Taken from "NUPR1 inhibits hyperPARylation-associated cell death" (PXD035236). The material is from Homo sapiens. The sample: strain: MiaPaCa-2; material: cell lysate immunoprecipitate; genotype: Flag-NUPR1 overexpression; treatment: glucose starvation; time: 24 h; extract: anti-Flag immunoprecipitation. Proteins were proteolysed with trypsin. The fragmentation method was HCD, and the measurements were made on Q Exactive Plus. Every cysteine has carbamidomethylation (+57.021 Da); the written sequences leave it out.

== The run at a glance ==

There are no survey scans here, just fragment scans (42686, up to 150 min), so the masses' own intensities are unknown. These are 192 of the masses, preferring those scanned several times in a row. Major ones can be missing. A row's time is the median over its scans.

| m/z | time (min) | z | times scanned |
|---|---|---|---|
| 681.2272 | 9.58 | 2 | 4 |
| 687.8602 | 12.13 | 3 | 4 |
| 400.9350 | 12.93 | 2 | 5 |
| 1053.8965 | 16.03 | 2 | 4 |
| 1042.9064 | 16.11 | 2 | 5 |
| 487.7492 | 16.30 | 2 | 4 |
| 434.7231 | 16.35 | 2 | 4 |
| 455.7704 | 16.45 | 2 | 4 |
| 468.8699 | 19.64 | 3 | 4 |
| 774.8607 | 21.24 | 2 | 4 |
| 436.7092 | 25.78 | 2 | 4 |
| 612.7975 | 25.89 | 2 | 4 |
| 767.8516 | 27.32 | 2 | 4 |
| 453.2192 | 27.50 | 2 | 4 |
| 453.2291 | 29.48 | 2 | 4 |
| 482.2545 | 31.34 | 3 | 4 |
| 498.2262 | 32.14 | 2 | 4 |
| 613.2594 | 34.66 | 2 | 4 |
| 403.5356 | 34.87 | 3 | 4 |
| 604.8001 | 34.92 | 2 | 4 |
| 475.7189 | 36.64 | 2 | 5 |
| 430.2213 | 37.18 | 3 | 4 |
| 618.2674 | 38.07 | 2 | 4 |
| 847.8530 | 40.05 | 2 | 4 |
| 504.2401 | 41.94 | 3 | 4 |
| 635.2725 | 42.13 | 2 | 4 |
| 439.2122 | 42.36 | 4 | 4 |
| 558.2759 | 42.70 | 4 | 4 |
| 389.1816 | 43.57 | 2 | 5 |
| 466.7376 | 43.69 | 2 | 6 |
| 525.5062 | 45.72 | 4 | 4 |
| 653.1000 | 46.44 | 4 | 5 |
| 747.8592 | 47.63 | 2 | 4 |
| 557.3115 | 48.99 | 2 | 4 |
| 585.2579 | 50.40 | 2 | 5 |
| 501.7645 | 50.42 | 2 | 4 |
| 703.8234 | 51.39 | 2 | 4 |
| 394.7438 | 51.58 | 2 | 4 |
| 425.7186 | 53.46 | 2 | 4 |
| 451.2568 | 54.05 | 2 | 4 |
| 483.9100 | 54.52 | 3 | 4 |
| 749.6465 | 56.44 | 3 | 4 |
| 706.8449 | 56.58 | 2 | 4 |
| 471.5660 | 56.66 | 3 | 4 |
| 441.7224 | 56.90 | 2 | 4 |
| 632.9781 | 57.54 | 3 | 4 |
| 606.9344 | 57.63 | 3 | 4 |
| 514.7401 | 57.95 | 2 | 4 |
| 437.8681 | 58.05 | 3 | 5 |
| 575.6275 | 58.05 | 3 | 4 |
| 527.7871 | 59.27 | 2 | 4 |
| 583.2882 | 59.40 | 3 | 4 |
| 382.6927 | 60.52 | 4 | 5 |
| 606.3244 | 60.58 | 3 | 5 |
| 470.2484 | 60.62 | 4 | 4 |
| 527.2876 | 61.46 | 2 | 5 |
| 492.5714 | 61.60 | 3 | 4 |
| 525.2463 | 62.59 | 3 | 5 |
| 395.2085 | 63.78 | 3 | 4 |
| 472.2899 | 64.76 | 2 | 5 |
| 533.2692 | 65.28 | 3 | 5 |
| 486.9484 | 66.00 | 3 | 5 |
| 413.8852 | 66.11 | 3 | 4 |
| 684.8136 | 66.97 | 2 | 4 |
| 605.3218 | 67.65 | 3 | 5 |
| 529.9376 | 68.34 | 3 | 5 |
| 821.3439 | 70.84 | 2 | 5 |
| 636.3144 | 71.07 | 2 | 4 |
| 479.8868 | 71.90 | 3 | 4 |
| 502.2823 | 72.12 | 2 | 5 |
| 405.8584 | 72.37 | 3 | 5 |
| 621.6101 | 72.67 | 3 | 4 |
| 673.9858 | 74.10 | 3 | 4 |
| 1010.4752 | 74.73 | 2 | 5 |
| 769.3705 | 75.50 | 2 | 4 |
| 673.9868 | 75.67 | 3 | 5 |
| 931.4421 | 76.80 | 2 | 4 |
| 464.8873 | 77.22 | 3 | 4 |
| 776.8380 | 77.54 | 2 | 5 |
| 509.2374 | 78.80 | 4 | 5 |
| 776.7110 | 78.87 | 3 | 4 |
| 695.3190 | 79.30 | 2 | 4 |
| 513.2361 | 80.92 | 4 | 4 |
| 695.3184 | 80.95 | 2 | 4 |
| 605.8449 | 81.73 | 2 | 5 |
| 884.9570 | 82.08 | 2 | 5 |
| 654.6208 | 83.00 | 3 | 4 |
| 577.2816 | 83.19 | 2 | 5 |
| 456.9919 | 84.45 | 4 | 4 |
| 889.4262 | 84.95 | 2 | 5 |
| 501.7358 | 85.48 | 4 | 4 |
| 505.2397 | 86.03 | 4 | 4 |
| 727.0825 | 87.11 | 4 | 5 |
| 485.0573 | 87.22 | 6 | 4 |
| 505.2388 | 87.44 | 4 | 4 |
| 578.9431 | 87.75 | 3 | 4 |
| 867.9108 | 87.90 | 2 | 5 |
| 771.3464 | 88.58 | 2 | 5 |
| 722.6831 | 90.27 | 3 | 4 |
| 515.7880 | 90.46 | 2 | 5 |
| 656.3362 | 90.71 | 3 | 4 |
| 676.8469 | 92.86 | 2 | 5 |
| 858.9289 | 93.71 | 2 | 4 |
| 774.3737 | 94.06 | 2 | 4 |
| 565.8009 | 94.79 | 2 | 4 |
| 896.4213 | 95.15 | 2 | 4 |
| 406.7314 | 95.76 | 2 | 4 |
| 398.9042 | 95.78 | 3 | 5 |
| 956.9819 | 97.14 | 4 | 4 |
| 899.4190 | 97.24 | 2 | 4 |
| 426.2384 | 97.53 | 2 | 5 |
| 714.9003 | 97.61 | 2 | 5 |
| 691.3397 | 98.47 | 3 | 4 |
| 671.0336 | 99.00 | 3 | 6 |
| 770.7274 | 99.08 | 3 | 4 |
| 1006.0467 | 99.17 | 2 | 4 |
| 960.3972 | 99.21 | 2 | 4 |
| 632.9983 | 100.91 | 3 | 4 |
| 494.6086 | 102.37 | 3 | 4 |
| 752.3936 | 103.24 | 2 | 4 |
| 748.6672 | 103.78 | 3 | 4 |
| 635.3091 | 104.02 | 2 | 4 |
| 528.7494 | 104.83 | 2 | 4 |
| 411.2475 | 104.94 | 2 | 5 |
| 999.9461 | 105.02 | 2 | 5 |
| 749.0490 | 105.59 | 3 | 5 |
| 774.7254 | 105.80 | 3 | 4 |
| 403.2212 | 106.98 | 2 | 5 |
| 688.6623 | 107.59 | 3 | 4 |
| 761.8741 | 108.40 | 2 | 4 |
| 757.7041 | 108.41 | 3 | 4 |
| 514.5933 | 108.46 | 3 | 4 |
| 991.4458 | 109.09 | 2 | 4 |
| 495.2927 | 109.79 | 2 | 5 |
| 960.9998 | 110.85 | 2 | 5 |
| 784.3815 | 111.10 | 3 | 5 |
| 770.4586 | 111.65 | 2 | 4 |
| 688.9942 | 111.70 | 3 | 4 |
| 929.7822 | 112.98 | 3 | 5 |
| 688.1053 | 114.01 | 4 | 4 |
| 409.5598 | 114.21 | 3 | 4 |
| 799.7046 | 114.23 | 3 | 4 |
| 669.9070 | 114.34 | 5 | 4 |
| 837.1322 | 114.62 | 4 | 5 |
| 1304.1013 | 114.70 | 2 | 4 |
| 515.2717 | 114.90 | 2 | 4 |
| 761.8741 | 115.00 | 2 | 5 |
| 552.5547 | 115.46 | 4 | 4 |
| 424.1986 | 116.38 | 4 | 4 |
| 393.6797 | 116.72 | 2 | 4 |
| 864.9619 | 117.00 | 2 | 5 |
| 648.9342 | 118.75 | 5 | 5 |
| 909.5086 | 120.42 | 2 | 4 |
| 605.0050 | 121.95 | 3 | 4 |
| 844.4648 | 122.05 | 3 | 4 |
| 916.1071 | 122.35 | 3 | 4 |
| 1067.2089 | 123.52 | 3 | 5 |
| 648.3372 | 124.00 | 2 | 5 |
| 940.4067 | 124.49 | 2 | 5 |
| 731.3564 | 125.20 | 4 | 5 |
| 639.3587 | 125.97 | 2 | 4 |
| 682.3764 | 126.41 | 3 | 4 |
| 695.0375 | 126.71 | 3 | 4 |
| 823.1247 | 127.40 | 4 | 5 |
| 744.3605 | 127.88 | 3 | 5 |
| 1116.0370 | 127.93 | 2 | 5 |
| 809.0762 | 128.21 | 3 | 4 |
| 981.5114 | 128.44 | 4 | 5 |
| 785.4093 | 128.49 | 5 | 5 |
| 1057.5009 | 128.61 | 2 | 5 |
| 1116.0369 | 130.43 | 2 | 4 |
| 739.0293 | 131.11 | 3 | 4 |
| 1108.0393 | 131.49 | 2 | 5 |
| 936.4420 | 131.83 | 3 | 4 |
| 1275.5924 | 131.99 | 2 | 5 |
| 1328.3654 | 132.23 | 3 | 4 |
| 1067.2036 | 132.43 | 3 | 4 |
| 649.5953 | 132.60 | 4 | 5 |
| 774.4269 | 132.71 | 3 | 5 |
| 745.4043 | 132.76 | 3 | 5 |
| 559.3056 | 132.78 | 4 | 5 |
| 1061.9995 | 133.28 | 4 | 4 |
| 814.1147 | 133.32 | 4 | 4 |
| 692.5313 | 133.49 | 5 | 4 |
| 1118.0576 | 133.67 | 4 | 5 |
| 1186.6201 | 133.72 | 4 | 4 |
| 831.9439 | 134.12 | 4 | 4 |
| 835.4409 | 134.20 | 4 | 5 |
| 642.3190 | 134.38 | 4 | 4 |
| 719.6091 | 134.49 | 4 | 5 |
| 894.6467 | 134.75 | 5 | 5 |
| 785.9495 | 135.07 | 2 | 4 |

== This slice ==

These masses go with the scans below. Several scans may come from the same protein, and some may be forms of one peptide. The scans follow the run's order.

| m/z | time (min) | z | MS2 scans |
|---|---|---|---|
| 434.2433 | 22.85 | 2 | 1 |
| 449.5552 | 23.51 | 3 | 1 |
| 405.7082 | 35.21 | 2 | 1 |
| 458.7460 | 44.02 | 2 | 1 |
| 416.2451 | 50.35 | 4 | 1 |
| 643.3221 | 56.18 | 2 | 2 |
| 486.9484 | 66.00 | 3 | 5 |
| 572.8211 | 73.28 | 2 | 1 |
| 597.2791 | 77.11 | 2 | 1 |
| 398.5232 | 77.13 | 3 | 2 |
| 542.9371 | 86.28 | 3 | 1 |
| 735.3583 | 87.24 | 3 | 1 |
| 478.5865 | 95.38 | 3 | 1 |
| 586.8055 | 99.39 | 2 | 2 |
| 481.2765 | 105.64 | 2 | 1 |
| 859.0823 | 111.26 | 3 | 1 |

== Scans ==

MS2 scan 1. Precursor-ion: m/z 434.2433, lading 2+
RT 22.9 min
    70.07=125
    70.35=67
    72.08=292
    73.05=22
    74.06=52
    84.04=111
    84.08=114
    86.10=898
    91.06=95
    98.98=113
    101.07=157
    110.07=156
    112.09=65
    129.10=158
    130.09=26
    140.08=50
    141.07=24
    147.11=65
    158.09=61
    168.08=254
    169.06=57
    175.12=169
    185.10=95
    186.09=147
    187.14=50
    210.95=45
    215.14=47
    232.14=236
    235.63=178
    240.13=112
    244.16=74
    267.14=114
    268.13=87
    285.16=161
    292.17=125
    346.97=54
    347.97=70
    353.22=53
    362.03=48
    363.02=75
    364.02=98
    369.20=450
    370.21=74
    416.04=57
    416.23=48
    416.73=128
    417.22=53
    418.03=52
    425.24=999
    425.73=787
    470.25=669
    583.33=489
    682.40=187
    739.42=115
Matched peaks: 175.12 = y1, 232.14 = y2, 369.20 = y3, 470.25 = y4, 235.63 = y4²⁺, 583.33 = y5, 292.17 = y5²⁺, 682.40 = y6, 739.42 = y7, 186.09 = b2, 285.16 = b3, 168.08 = b2-H2O, 169.06 = b2-NH3, 267.14 = b3-H2O, 268.13 = b3-NH3, 101.07 = a1, 158.09 = a2, 425.24 = precursor-H2O²⁺, 425.73 = precursor-NH3²⁺, 187.14 = int(LT-CO), 215.14 = int(LT), 72.08 = imm. V, 74.06 = imm. T, 84.04 = imm. Q-NH3, 86.10 = imm. L/I, 110.07 = imm. H, 112.09 = imm. R-NH3
Peptide: QGVLTHGR
Reliability: 99%
Also possible: none close

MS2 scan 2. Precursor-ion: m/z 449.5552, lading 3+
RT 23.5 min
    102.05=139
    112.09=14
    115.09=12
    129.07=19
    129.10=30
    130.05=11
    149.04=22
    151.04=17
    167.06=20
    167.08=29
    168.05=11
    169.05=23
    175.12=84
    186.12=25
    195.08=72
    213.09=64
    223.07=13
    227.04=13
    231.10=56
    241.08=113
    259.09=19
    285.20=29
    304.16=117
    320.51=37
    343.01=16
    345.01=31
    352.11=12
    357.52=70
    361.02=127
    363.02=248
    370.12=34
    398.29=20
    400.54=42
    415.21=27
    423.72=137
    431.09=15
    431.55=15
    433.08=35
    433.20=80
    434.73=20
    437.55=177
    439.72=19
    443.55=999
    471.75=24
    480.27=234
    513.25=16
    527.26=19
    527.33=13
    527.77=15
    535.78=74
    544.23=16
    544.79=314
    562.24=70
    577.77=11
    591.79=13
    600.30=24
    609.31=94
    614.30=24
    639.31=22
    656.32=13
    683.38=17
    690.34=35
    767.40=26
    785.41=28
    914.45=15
Matched peaks: 175.12 = y1, 304.16 = y2, 433.20 = y3, 562.24 = y4, 690.34 = y5, 423.72 = y6²⁺, 480.27 = y7²⁺, 320.51 = y7³⁺, 544.79 = y8²⁺, 609.31 = y9²⁺, 259.09 = b2, 785.41 = b6, 914.45 = b7, 544.23 = y4-H2O, 415.21 = y6-NH3²⁺, 471.75 = y7-NH3²⁺, 535.78 = y8-H2O²⁺, 600.30 = y9-H2O²⁺, 241.08 = b2-H2O, 370.12 = b3-H2O, 639.31 = b5-H2O, 767.40 = b6-H2O, 513.25 = b8-H2O²⁺, 577.77 = b9-H2O²⁺, 102.05 = a1, 231.10 = a2, 443.55 = precursor-H2O³⁺, 285.20 = int(RK), 398.29 = int(LRK), 527.33 = int(ELRK), 112.09 = imm. R-NH3
Peptide: EEELRKEEER
Reliability: 99%
Also possible: none close

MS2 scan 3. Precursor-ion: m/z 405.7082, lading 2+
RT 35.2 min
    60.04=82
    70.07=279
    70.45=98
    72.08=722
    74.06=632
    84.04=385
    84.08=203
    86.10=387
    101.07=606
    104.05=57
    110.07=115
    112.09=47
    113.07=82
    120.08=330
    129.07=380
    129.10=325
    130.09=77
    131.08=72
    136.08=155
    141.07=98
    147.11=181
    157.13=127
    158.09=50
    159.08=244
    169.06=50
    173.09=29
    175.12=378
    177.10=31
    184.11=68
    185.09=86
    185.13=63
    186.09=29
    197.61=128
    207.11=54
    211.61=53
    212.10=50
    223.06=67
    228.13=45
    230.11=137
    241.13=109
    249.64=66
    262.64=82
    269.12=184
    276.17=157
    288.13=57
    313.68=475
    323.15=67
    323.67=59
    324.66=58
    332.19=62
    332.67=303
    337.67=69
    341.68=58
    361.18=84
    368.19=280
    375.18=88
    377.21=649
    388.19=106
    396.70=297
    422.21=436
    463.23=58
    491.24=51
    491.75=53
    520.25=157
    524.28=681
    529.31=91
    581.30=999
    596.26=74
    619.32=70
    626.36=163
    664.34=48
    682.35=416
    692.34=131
Matched peaks: 175.12 = y1, 276.17 = y2, 377.21 = y3, 524.28 = y4, 262.64 = y4²⁺, 581.30 = y5, 682.35 = y6, 341.68 = y6²⁺, 129.07 = b2, 230.11 = b3, 158.09 = y1-NH3, 664.34 = y6-H2O, 332.67 = y6-H2O²⁺, 368.19 = y7-H2O²⁺, 212.10 = b3-H2O, 269.12 = b4-H2O, 101.07 = a2, 396.70 = precursor-H2O²⁺, 131.08 = int(TG-CO), 141.07 = int(TG-H2O), 159.08 = int(TG), 173.09 = int(AT), 74.06 = imm. T, 112.09 = imm. R-NH3, 120.08 = imm. F
Peptide: GATGFTTR
Reliability: 99%
Also possible: none close

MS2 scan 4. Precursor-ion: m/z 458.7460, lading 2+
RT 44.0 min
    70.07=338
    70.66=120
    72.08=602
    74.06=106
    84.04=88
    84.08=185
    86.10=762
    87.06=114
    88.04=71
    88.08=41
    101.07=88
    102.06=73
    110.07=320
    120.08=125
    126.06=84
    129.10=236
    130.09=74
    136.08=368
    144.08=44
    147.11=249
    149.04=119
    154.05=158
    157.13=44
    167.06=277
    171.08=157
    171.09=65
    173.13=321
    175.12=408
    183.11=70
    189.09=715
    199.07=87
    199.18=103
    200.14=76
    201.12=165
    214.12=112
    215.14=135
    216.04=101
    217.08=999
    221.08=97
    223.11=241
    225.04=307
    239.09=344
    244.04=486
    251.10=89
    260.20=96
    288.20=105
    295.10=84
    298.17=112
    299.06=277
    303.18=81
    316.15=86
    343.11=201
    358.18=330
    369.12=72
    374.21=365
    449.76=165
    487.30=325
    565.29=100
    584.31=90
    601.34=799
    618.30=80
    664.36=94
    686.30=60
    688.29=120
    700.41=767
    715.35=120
Matched peaks: 175.12 = y1, 303.18 = y2, 374.21 = y3, 487.30 = y4, 601.34 = y5, 700.41 = y6, 217.08 = b2, 316.15 = b3, 584.31 = y5-NH3, 199.07 = b2-H2O, 189.09 = a2, 214.12 = int(VN), 72.08 = imm. V, 84.04 = imm. E-H2O, 86.10 = imm. L/I, 87.06 = imm. N, 101.07 = imm. Q, 102.06 = imm. E
Peptide: SEVNLAQR
Reliability: 99%
Also possible: none close

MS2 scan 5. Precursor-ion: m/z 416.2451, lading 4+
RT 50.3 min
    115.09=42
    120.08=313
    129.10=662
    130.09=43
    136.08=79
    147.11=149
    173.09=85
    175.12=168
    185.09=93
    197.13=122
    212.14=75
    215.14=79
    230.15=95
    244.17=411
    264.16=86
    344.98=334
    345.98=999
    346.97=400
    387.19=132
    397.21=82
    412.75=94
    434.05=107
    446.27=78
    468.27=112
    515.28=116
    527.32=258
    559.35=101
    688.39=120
Matched peaks: 147.11 = y1, 244.17 = y2, 527.32 = y5, 264.16 = y5²⁺, 230.15 = b2, 468.27 = b9²⁺, 129.10 = y1-H2O, 130.09 = y1-NH3, 212.14 = b2-H2O, 397.21 = b4-NH3
Peptide: KTPSKPPAQLSPSVPK
Reliability: 90%
Also possible: none close

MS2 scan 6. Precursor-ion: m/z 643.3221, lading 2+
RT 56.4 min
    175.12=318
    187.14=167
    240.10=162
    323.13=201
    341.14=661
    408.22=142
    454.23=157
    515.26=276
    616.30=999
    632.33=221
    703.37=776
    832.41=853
Matched peaks: 175.12 = y1, 632.33 = y5, 703.37 = y6, 832.41 = y7, 240.10 = b2, 341.14 = b3, 454.23 = b4, 323.13 = b3-H2O
Peptide: (pyro)-QQTLEAEEAKR
Reliability: 99%
Also possible: none close

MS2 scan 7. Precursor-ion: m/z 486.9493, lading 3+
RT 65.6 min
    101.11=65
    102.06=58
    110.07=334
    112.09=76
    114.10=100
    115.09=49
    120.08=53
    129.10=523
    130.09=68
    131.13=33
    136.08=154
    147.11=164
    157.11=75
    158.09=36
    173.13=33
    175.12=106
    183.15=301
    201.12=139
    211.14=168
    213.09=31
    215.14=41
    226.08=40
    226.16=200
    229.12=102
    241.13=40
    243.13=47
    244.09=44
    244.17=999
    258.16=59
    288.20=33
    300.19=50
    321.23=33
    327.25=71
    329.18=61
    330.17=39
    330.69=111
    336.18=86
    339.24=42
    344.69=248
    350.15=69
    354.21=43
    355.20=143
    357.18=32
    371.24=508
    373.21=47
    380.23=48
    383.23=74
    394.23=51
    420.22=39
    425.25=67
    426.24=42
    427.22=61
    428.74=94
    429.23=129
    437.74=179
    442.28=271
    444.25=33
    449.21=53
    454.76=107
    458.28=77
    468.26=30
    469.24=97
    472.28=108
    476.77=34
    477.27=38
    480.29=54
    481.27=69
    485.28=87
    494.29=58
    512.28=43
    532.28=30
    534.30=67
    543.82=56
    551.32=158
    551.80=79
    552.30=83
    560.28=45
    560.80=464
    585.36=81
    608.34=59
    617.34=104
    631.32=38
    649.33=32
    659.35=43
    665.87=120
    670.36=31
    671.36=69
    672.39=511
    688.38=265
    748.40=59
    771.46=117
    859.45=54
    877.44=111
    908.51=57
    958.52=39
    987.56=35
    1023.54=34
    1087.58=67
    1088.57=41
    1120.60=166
Matched peaks: 147.11 = y1, 244.17 = y2, 373.21 = y3, 472.28 = y4, 585.36 = y5, 672.39 = y6, 771.46 = y7, 908.51 = y8, 454.76 = y8²⁺, 1023.54 = y9, 512.28 = y9²⁺, 1120.60 = y10, 560.80 = y10²⁺, 617.34 = y11²⁺, 665.87 = y12²⁺, 226.16 = b2, 339.24 = b3, 551.32 = b5, 688.38 = b6, 344.69 = b6²⁺, 394.23 = b7²⁺, 437.74 = b8²⁺, 987.56 = b9, 494.29 = b9²⁺, 543.82 = b10²⁺, 608.34 = b11²⁺, 129.10 = y1-H2O, 130.09 = y1-NH3, 355.20 = y3-H2O, 551.80 = y10-H2O²⁺, 321.23 = b3-H2O, 534.30 = b5-NH3, 670.36 = b6-H2O, 671.36 = b6-NH3, 336.18 = b6-NH3²⁺, 428.74 = b8-H2O²⁺, 429.23 = b8-NH3²⁺, 485.28 = b9-H2O²⁺, 101.11 = a1, 481.27 = precursor-NH3³⁺, 173.13 = int(SI-CO), 183.15 = int(PL-CO), 201.12 = int(SI), 211.14 = int(PL), 213.09 = int(PD), 229.12 = int(VE), 300.19 = int(VSI), 350.15 = int(PDH), 449.21 = int(PDHV), 560.28 = int(PLPDH), 649.33 = int(PDHVSI), 659.35 = int(PLPDHV), 102.06 = imm. E, 110.07 = imm. H, 552.30 = y10-H2O²⁺ iso1
Peptide: KPLPDHVSIVEPK
Reliability: 99%
Also possible: none close

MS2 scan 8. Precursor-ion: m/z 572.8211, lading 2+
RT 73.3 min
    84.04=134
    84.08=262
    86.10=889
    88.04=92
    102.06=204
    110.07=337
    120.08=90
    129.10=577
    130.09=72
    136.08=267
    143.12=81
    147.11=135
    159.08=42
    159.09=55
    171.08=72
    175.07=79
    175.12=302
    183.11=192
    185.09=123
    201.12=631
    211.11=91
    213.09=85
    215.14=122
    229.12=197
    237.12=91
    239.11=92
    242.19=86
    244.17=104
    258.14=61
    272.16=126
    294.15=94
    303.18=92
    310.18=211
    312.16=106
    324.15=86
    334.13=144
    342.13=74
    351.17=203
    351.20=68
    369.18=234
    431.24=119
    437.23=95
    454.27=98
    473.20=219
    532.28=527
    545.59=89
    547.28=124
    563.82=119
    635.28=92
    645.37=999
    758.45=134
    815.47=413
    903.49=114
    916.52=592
Matched peaks: 175.12 = y1, 303.18 = y3, 431.24 = y4, 532.28 = y5, 645.37 = y6, 758.45 = y7, 815.47 = y8, 916.52 = y9, 229.12 = b2, 211.11 = b2-H2O, 312.16 = b3-H2O, 369.18 = b4-H2O, 102.06 = a1, 201.12 = a2, 159.08 = int(TG), 215.14 = int(IT), 258.14 = int(VTG), 272.16 = int(TGI), 84.04 = imm. E-H2O, 86.10 = imm. L/I
Peptide: EVTGIITQGAR
Reliability: 99%
Also possible: none close

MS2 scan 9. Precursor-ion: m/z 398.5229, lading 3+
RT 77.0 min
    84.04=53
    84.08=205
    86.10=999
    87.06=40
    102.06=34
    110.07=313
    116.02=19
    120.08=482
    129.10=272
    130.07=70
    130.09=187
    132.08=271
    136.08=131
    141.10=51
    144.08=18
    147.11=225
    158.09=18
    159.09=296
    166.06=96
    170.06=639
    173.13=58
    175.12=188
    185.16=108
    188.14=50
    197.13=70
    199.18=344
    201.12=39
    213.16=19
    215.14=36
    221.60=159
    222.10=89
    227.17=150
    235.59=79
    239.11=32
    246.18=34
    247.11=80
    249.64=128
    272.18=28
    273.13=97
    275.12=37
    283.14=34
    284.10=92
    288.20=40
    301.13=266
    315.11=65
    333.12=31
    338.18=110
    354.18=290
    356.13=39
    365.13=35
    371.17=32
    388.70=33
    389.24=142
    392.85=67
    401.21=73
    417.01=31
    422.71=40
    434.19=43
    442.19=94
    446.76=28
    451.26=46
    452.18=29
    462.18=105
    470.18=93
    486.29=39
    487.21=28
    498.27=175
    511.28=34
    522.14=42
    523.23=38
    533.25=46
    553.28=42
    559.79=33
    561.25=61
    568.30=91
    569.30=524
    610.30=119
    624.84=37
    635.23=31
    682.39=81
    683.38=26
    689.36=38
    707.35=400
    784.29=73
Matched peaks: 147.11 = y1, 246.18 = y2, 197.13 = y3²⁺, 553.28 = y4, 610.30 = y5, 707.35 = y6, 354.18 = y6²⁺, 422.71 = y7²⁺, 487.21 = b3, 129.10 = y1-H2O, 130.09 = y1-NH3, 392.85 = precursor-NH3³⁺, 315.11 = int(PGC), 365.13 = int(GCF), 462.18 = int(PGCF), 561.25 = int(PGCFV), 84.08 = imm. K-NH3, 110.07 = imm. H, 120.08 = imm. F, 136.08 = imm. Y, 159.09 = imm. W
Peptide: WYHPGCFVK
Reliability: 99%
Also possible: none close

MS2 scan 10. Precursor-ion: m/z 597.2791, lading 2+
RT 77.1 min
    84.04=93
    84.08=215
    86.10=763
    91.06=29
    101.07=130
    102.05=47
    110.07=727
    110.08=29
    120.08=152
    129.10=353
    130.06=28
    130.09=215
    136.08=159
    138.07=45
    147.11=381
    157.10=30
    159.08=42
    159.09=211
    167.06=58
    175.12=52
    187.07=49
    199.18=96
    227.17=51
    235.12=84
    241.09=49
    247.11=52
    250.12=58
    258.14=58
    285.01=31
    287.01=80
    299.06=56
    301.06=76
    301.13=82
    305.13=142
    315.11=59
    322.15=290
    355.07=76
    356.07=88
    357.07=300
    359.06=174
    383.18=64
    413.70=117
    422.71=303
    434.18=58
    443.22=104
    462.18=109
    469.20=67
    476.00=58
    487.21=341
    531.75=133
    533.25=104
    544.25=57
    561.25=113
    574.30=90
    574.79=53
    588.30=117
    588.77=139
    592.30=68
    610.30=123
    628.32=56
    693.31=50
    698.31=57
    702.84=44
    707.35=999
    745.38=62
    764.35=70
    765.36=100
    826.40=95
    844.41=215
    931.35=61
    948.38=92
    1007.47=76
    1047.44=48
The same neutral mass as scan 9, at another charge and at about the same time. Recurring here: scan 9's b3, y1, y5, y6 and y7²⁺.
Matched peaks: 147.11 = y1, 610.30 = y5, 707.35 = y6, 844.41 = y7, 422.71 = y7²⁺, 1007.47 = y8, 487.21 = b3, 948.38 = b7, 1047.44 = b8, 129.10 = y1-H2O, 130.09 = y1-NH3, 469.20 = b3-H2O, 322.15 = a2, 588.77 = precursor-NH3²⁺, 235.12 = int(HP), 301.13 = int(YH), 315.11 = int(PGC), 462.18 = int(PGCF), 561.25 = int(PGCFV), 84.08 = imm. K-NH3, 110.07 = imm. H, 120.08 = imm. F, 136.08 = imm. Y, 159.09 = imm. W
Peptide: WYHPGCFVK
Reliability: 99%
Also possible: none close

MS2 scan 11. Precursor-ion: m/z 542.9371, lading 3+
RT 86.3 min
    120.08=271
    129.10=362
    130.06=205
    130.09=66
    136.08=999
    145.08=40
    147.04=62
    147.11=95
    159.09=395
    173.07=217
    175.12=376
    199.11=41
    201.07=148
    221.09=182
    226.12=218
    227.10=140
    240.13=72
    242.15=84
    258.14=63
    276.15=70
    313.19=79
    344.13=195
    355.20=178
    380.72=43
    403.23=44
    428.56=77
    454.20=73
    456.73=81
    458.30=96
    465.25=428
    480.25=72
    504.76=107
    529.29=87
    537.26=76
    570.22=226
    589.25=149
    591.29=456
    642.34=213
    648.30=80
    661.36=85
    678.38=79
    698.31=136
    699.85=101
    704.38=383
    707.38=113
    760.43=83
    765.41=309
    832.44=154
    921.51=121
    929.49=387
Matched peaks: 175.12 = y1, 403.23 = y3, 591.29 = y5, 704.38 = y6, 832.44 = y7, 929.49 = y8, 465.25 = y8²⁺, 529.29 = y9²⁺, 642.34 = y11²⁺, 428.56 = y11³⁺, 344.13 = b3, 570.22 = b5, 698.31 = b6, 456.73 = y8-NH3²⁺, 537.26 = precursor-NH3³⁺, 355.20 = int(PEK)
Peptide: M(ox)VD(-h2o)PEKPQLGMIDR
Reliability: 80%
Also possible: other [20%]

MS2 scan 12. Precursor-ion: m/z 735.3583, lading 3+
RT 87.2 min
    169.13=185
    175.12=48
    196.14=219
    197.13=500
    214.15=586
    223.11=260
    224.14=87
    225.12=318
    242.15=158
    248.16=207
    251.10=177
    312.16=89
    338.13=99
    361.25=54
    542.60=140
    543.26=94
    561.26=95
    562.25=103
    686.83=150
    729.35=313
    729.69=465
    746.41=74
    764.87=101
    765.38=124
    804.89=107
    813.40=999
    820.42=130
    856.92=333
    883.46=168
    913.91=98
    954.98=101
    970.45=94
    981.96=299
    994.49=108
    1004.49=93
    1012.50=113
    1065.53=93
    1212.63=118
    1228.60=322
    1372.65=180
Matched peaks: 248.16 = y2, 361.25 = y3, 746.41 = y6, 883.46 = y7, 1012.50 = y8, 1212.63 = y10, 1372.65 = y11, 686.83 = y11²⁺, 764.87 = y13²⁺, 813.40 = y14²⁺, 856.92 = y15²⁺, 981.96 = y17²⁺, 242.15 = b2, 994.49 = y8-H2O, 804.89 = y14-NH3²⁺, 224.14 = b2-H2O, 225.12 = b2-NH3, 312.16 = b3-NH3, 561.26 = b5-H2O, 562.25 = b5-NH3, 970.45 = b17-NH3²⁺, 214.15 = a2, 729.35 = precursor-H2O³⁺, 729.69 = precursor-NH3³⁺, 223.11 = int(SY-CO), 251.10 = int(SY), 338.13 = int(SYS), 765.38 = y13²⁺ iso1
Peptide: QISYSPGVCSIEHQQEITK
Reliability: 99%
Also possible: none close

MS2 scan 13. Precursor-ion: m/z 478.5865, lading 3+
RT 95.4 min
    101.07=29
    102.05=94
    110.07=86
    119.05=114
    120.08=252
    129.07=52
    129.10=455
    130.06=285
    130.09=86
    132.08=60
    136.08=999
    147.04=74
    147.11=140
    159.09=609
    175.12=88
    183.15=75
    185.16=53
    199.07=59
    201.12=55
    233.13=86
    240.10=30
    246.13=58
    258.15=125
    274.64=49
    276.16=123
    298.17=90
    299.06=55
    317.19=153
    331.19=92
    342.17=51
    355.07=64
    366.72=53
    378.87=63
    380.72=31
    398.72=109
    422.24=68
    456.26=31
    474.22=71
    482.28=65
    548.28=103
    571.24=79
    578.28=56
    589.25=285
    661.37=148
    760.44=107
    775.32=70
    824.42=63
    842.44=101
Matched peaks: 147.11 = y1, 548.28 = y4, 274.64 = y4²⁺, 661.37 = y5, 331.19 = y5²⁺, 760.44 = y6, 380.72 = y6²⁺, 129.10 = y1-H2O, 130.09 = y1-NH3, 101.07 = imm. Q
Peptide: KDSNPMVICQLK picked at isotope +1
Reliability: 45%
Also possible: TVEEVTVERNEK picked at isotope +1 [5%]; other [50%]
Another sequence also explains some of the peaks.

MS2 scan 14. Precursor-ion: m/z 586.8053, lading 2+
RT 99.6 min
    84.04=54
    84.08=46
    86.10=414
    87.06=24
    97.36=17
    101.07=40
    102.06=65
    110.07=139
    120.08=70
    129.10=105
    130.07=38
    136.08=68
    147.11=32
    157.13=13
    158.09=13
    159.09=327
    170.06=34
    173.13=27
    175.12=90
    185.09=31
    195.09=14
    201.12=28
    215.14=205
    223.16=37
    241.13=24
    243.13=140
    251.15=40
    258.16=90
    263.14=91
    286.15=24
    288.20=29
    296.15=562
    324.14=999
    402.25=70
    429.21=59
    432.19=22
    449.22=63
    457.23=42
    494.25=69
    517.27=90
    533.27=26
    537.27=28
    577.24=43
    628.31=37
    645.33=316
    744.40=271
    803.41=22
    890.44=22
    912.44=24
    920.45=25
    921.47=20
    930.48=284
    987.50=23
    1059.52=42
Matched peaks: 175.12 = y1, 288.20 = y2, 402.25 = y3, 517.27 = y4, 645.33 = y5, 744.40 = y6, 930.48 = y7, 1059.52 = y8, 243.13 = b2, 429.21 = b3, 158.09 = y1-NH3, 628.31 = y5-NH3, 457.23 = y7-NH3²⁺, 215.14 = a2, 258.16 = int(WV-CO), 286.15 = int(WV), 84.04 = imm. E-H2O, 86.10 = imm. L/I, 87.06 = imm. N, 101.07 = imm. Q, 102.06 = imm. E, 159.09 = imm. W
Peptide: LEWVQDNIR
Reliability: 99%
Also possible: none close

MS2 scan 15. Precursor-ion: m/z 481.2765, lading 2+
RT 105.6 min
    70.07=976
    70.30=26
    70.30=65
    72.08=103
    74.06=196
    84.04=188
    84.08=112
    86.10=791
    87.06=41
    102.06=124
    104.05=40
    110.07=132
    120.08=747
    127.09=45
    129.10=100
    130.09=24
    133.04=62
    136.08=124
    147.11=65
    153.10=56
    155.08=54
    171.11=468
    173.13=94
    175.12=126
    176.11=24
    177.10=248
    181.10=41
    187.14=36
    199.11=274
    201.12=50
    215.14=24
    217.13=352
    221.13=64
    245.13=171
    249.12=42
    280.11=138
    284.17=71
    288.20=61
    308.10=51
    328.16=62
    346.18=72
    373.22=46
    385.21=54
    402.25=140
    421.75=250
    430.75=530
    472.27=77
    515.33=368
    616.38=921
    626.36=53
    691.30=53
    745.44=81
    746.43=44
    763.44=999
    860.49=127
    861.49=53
Matched peaks: 175.12 = y1, 288.20 = y2, 402.25 = y3, 515.33 = y4, 616.38 = y5, 763.44 = y6, 860.49 = y7, 430.75 = y7²⁺, 199.11 = b2, 385.21 = y3-NH3, 745.44 = y6-H2O, 373.22 = y6-H2O²⁺, 421.75 = y7-H2O²⁺, 181.10 = b2-H2O, 328.16 = b3-H2O, 74.06 = a1, 171.11 = a2, 472.27 = precursor-H2O²⁺, 187.14 = int(TL-CO), 215.14 = int(TL), 217.13 = int(PF-CO), 221.13 = int(FT-CO), 245.13 = int(PF), 249.12 = int(FT), 70.07 = imm. P, 86.10 = imm. L/I, 87.06 = imm. N, 120.08 = imm. F
Peptide: TPFTLNLR
Reliability: 99%
Also possible: none close

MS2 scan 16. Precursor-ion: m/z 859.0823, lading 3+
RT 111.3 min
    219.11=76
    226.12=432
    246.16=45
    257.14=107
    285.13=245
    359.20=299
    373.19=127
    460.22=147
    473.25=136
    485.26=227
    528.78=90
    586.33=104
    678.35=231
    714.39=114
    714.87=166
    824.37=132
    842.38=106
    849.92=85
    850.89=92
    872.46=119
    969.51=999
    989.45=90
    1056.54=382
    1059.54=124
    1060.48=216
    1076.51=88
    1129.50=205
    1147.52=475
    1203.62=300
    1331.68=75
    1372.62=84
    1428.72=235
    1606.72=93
Matched peaks: 359.20 = y3, 473.25 = y4, 586.33 = y5, 714.39 = y6, 872.46 = y8, 969.51 = y9, 485.26 = y9²⁺, 1056.54 = y10, 528.78 = y10²⁺, 1331.68 = y12, 1428.72 = y13, 714.87 = y13²⁺, 285.13 = b2, 842.38 = b8, 989.45 = b9, 1060.48 = b10, 1147.52 = b11, 1372.62 = b13, 1606.72 = b15, 824.37 = b8-H2O, 1129.50 = b11-H2O, 257.14 = a2, 219.11 = int(FA), 226.12 = int(PQ), 373.19 = int(PQF), 460.22 = int(SPQF)
Peptide: HFPTANSSFASPQFSPGTQLNPSR
Reliability: 99%
Also possible: none close

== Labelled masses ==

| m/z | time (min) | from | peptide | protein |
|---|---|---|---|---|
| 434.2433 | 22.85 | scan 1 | QGVLTHGR | RPS6 |
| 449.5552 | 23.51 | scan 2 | EEELRKEEER | DBN1 |
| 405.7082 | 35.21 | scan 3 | GATGFTTR | PRPF6 |
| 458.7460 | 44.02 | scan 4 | SEVNLAQR | NCBP3 |
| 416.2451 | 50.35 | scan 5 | KTPSKPPAQLSPSVPK | XRCC1 |
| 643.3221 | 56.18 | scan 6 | (pyro)-QQTLEAEEAKR | DBN1 |
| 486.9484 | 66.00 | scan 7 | KPLPDHVSIVEPK | RPS3 |
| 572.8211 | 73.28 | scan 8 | EVTGIITQGAR | MFGE8 |
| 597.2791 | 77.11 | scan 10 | WYHPGCFVK | PARP1 |
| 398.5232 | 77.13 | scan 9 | WYHPGCFVK | PARP1 |
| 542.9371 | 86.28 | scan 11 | M(ox)VD(-h2o)PEKPQLGMIDR (uncertain) | PARP1, if the peptide is right |
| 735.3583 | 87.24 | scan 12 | QISYSPGVCSIEHQQEITK | CDC42BPA |
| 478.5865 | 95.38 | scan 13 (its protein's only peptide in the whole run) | KDSNPMVICQLK picked at isotope +1 (only a guess) | TESMIN, if the peptide is right (rests on one peptide) |
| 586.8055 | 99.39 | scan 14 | LEWVQDNIR | PRPF6 |
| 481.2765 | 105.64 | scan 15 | TPFTLNLR | USP6NL |
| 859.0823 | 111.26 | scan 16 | HFPTANSSFASPQFSPGTQLNPSR | USP6NL |

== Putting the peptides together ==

- Scans 2 and 6: 2 peptides of Drebrin (DBN1, Q16643). These scans cover residues 187-196 and 239-249 of its 649 residues.
- Scans 3 and 14: 2 peptides of Pre-mRNA-processing factor 6 (PRPF6, O94906). These scans cover residues 24-31 and 684-692 of its 941 residues.
- Scans 15 and 16: 2 peptides of USP6 N-terminal-like protein (USP6NL, Q92738). These scans cover residues 276-283 and 645-668 of its 828 residues.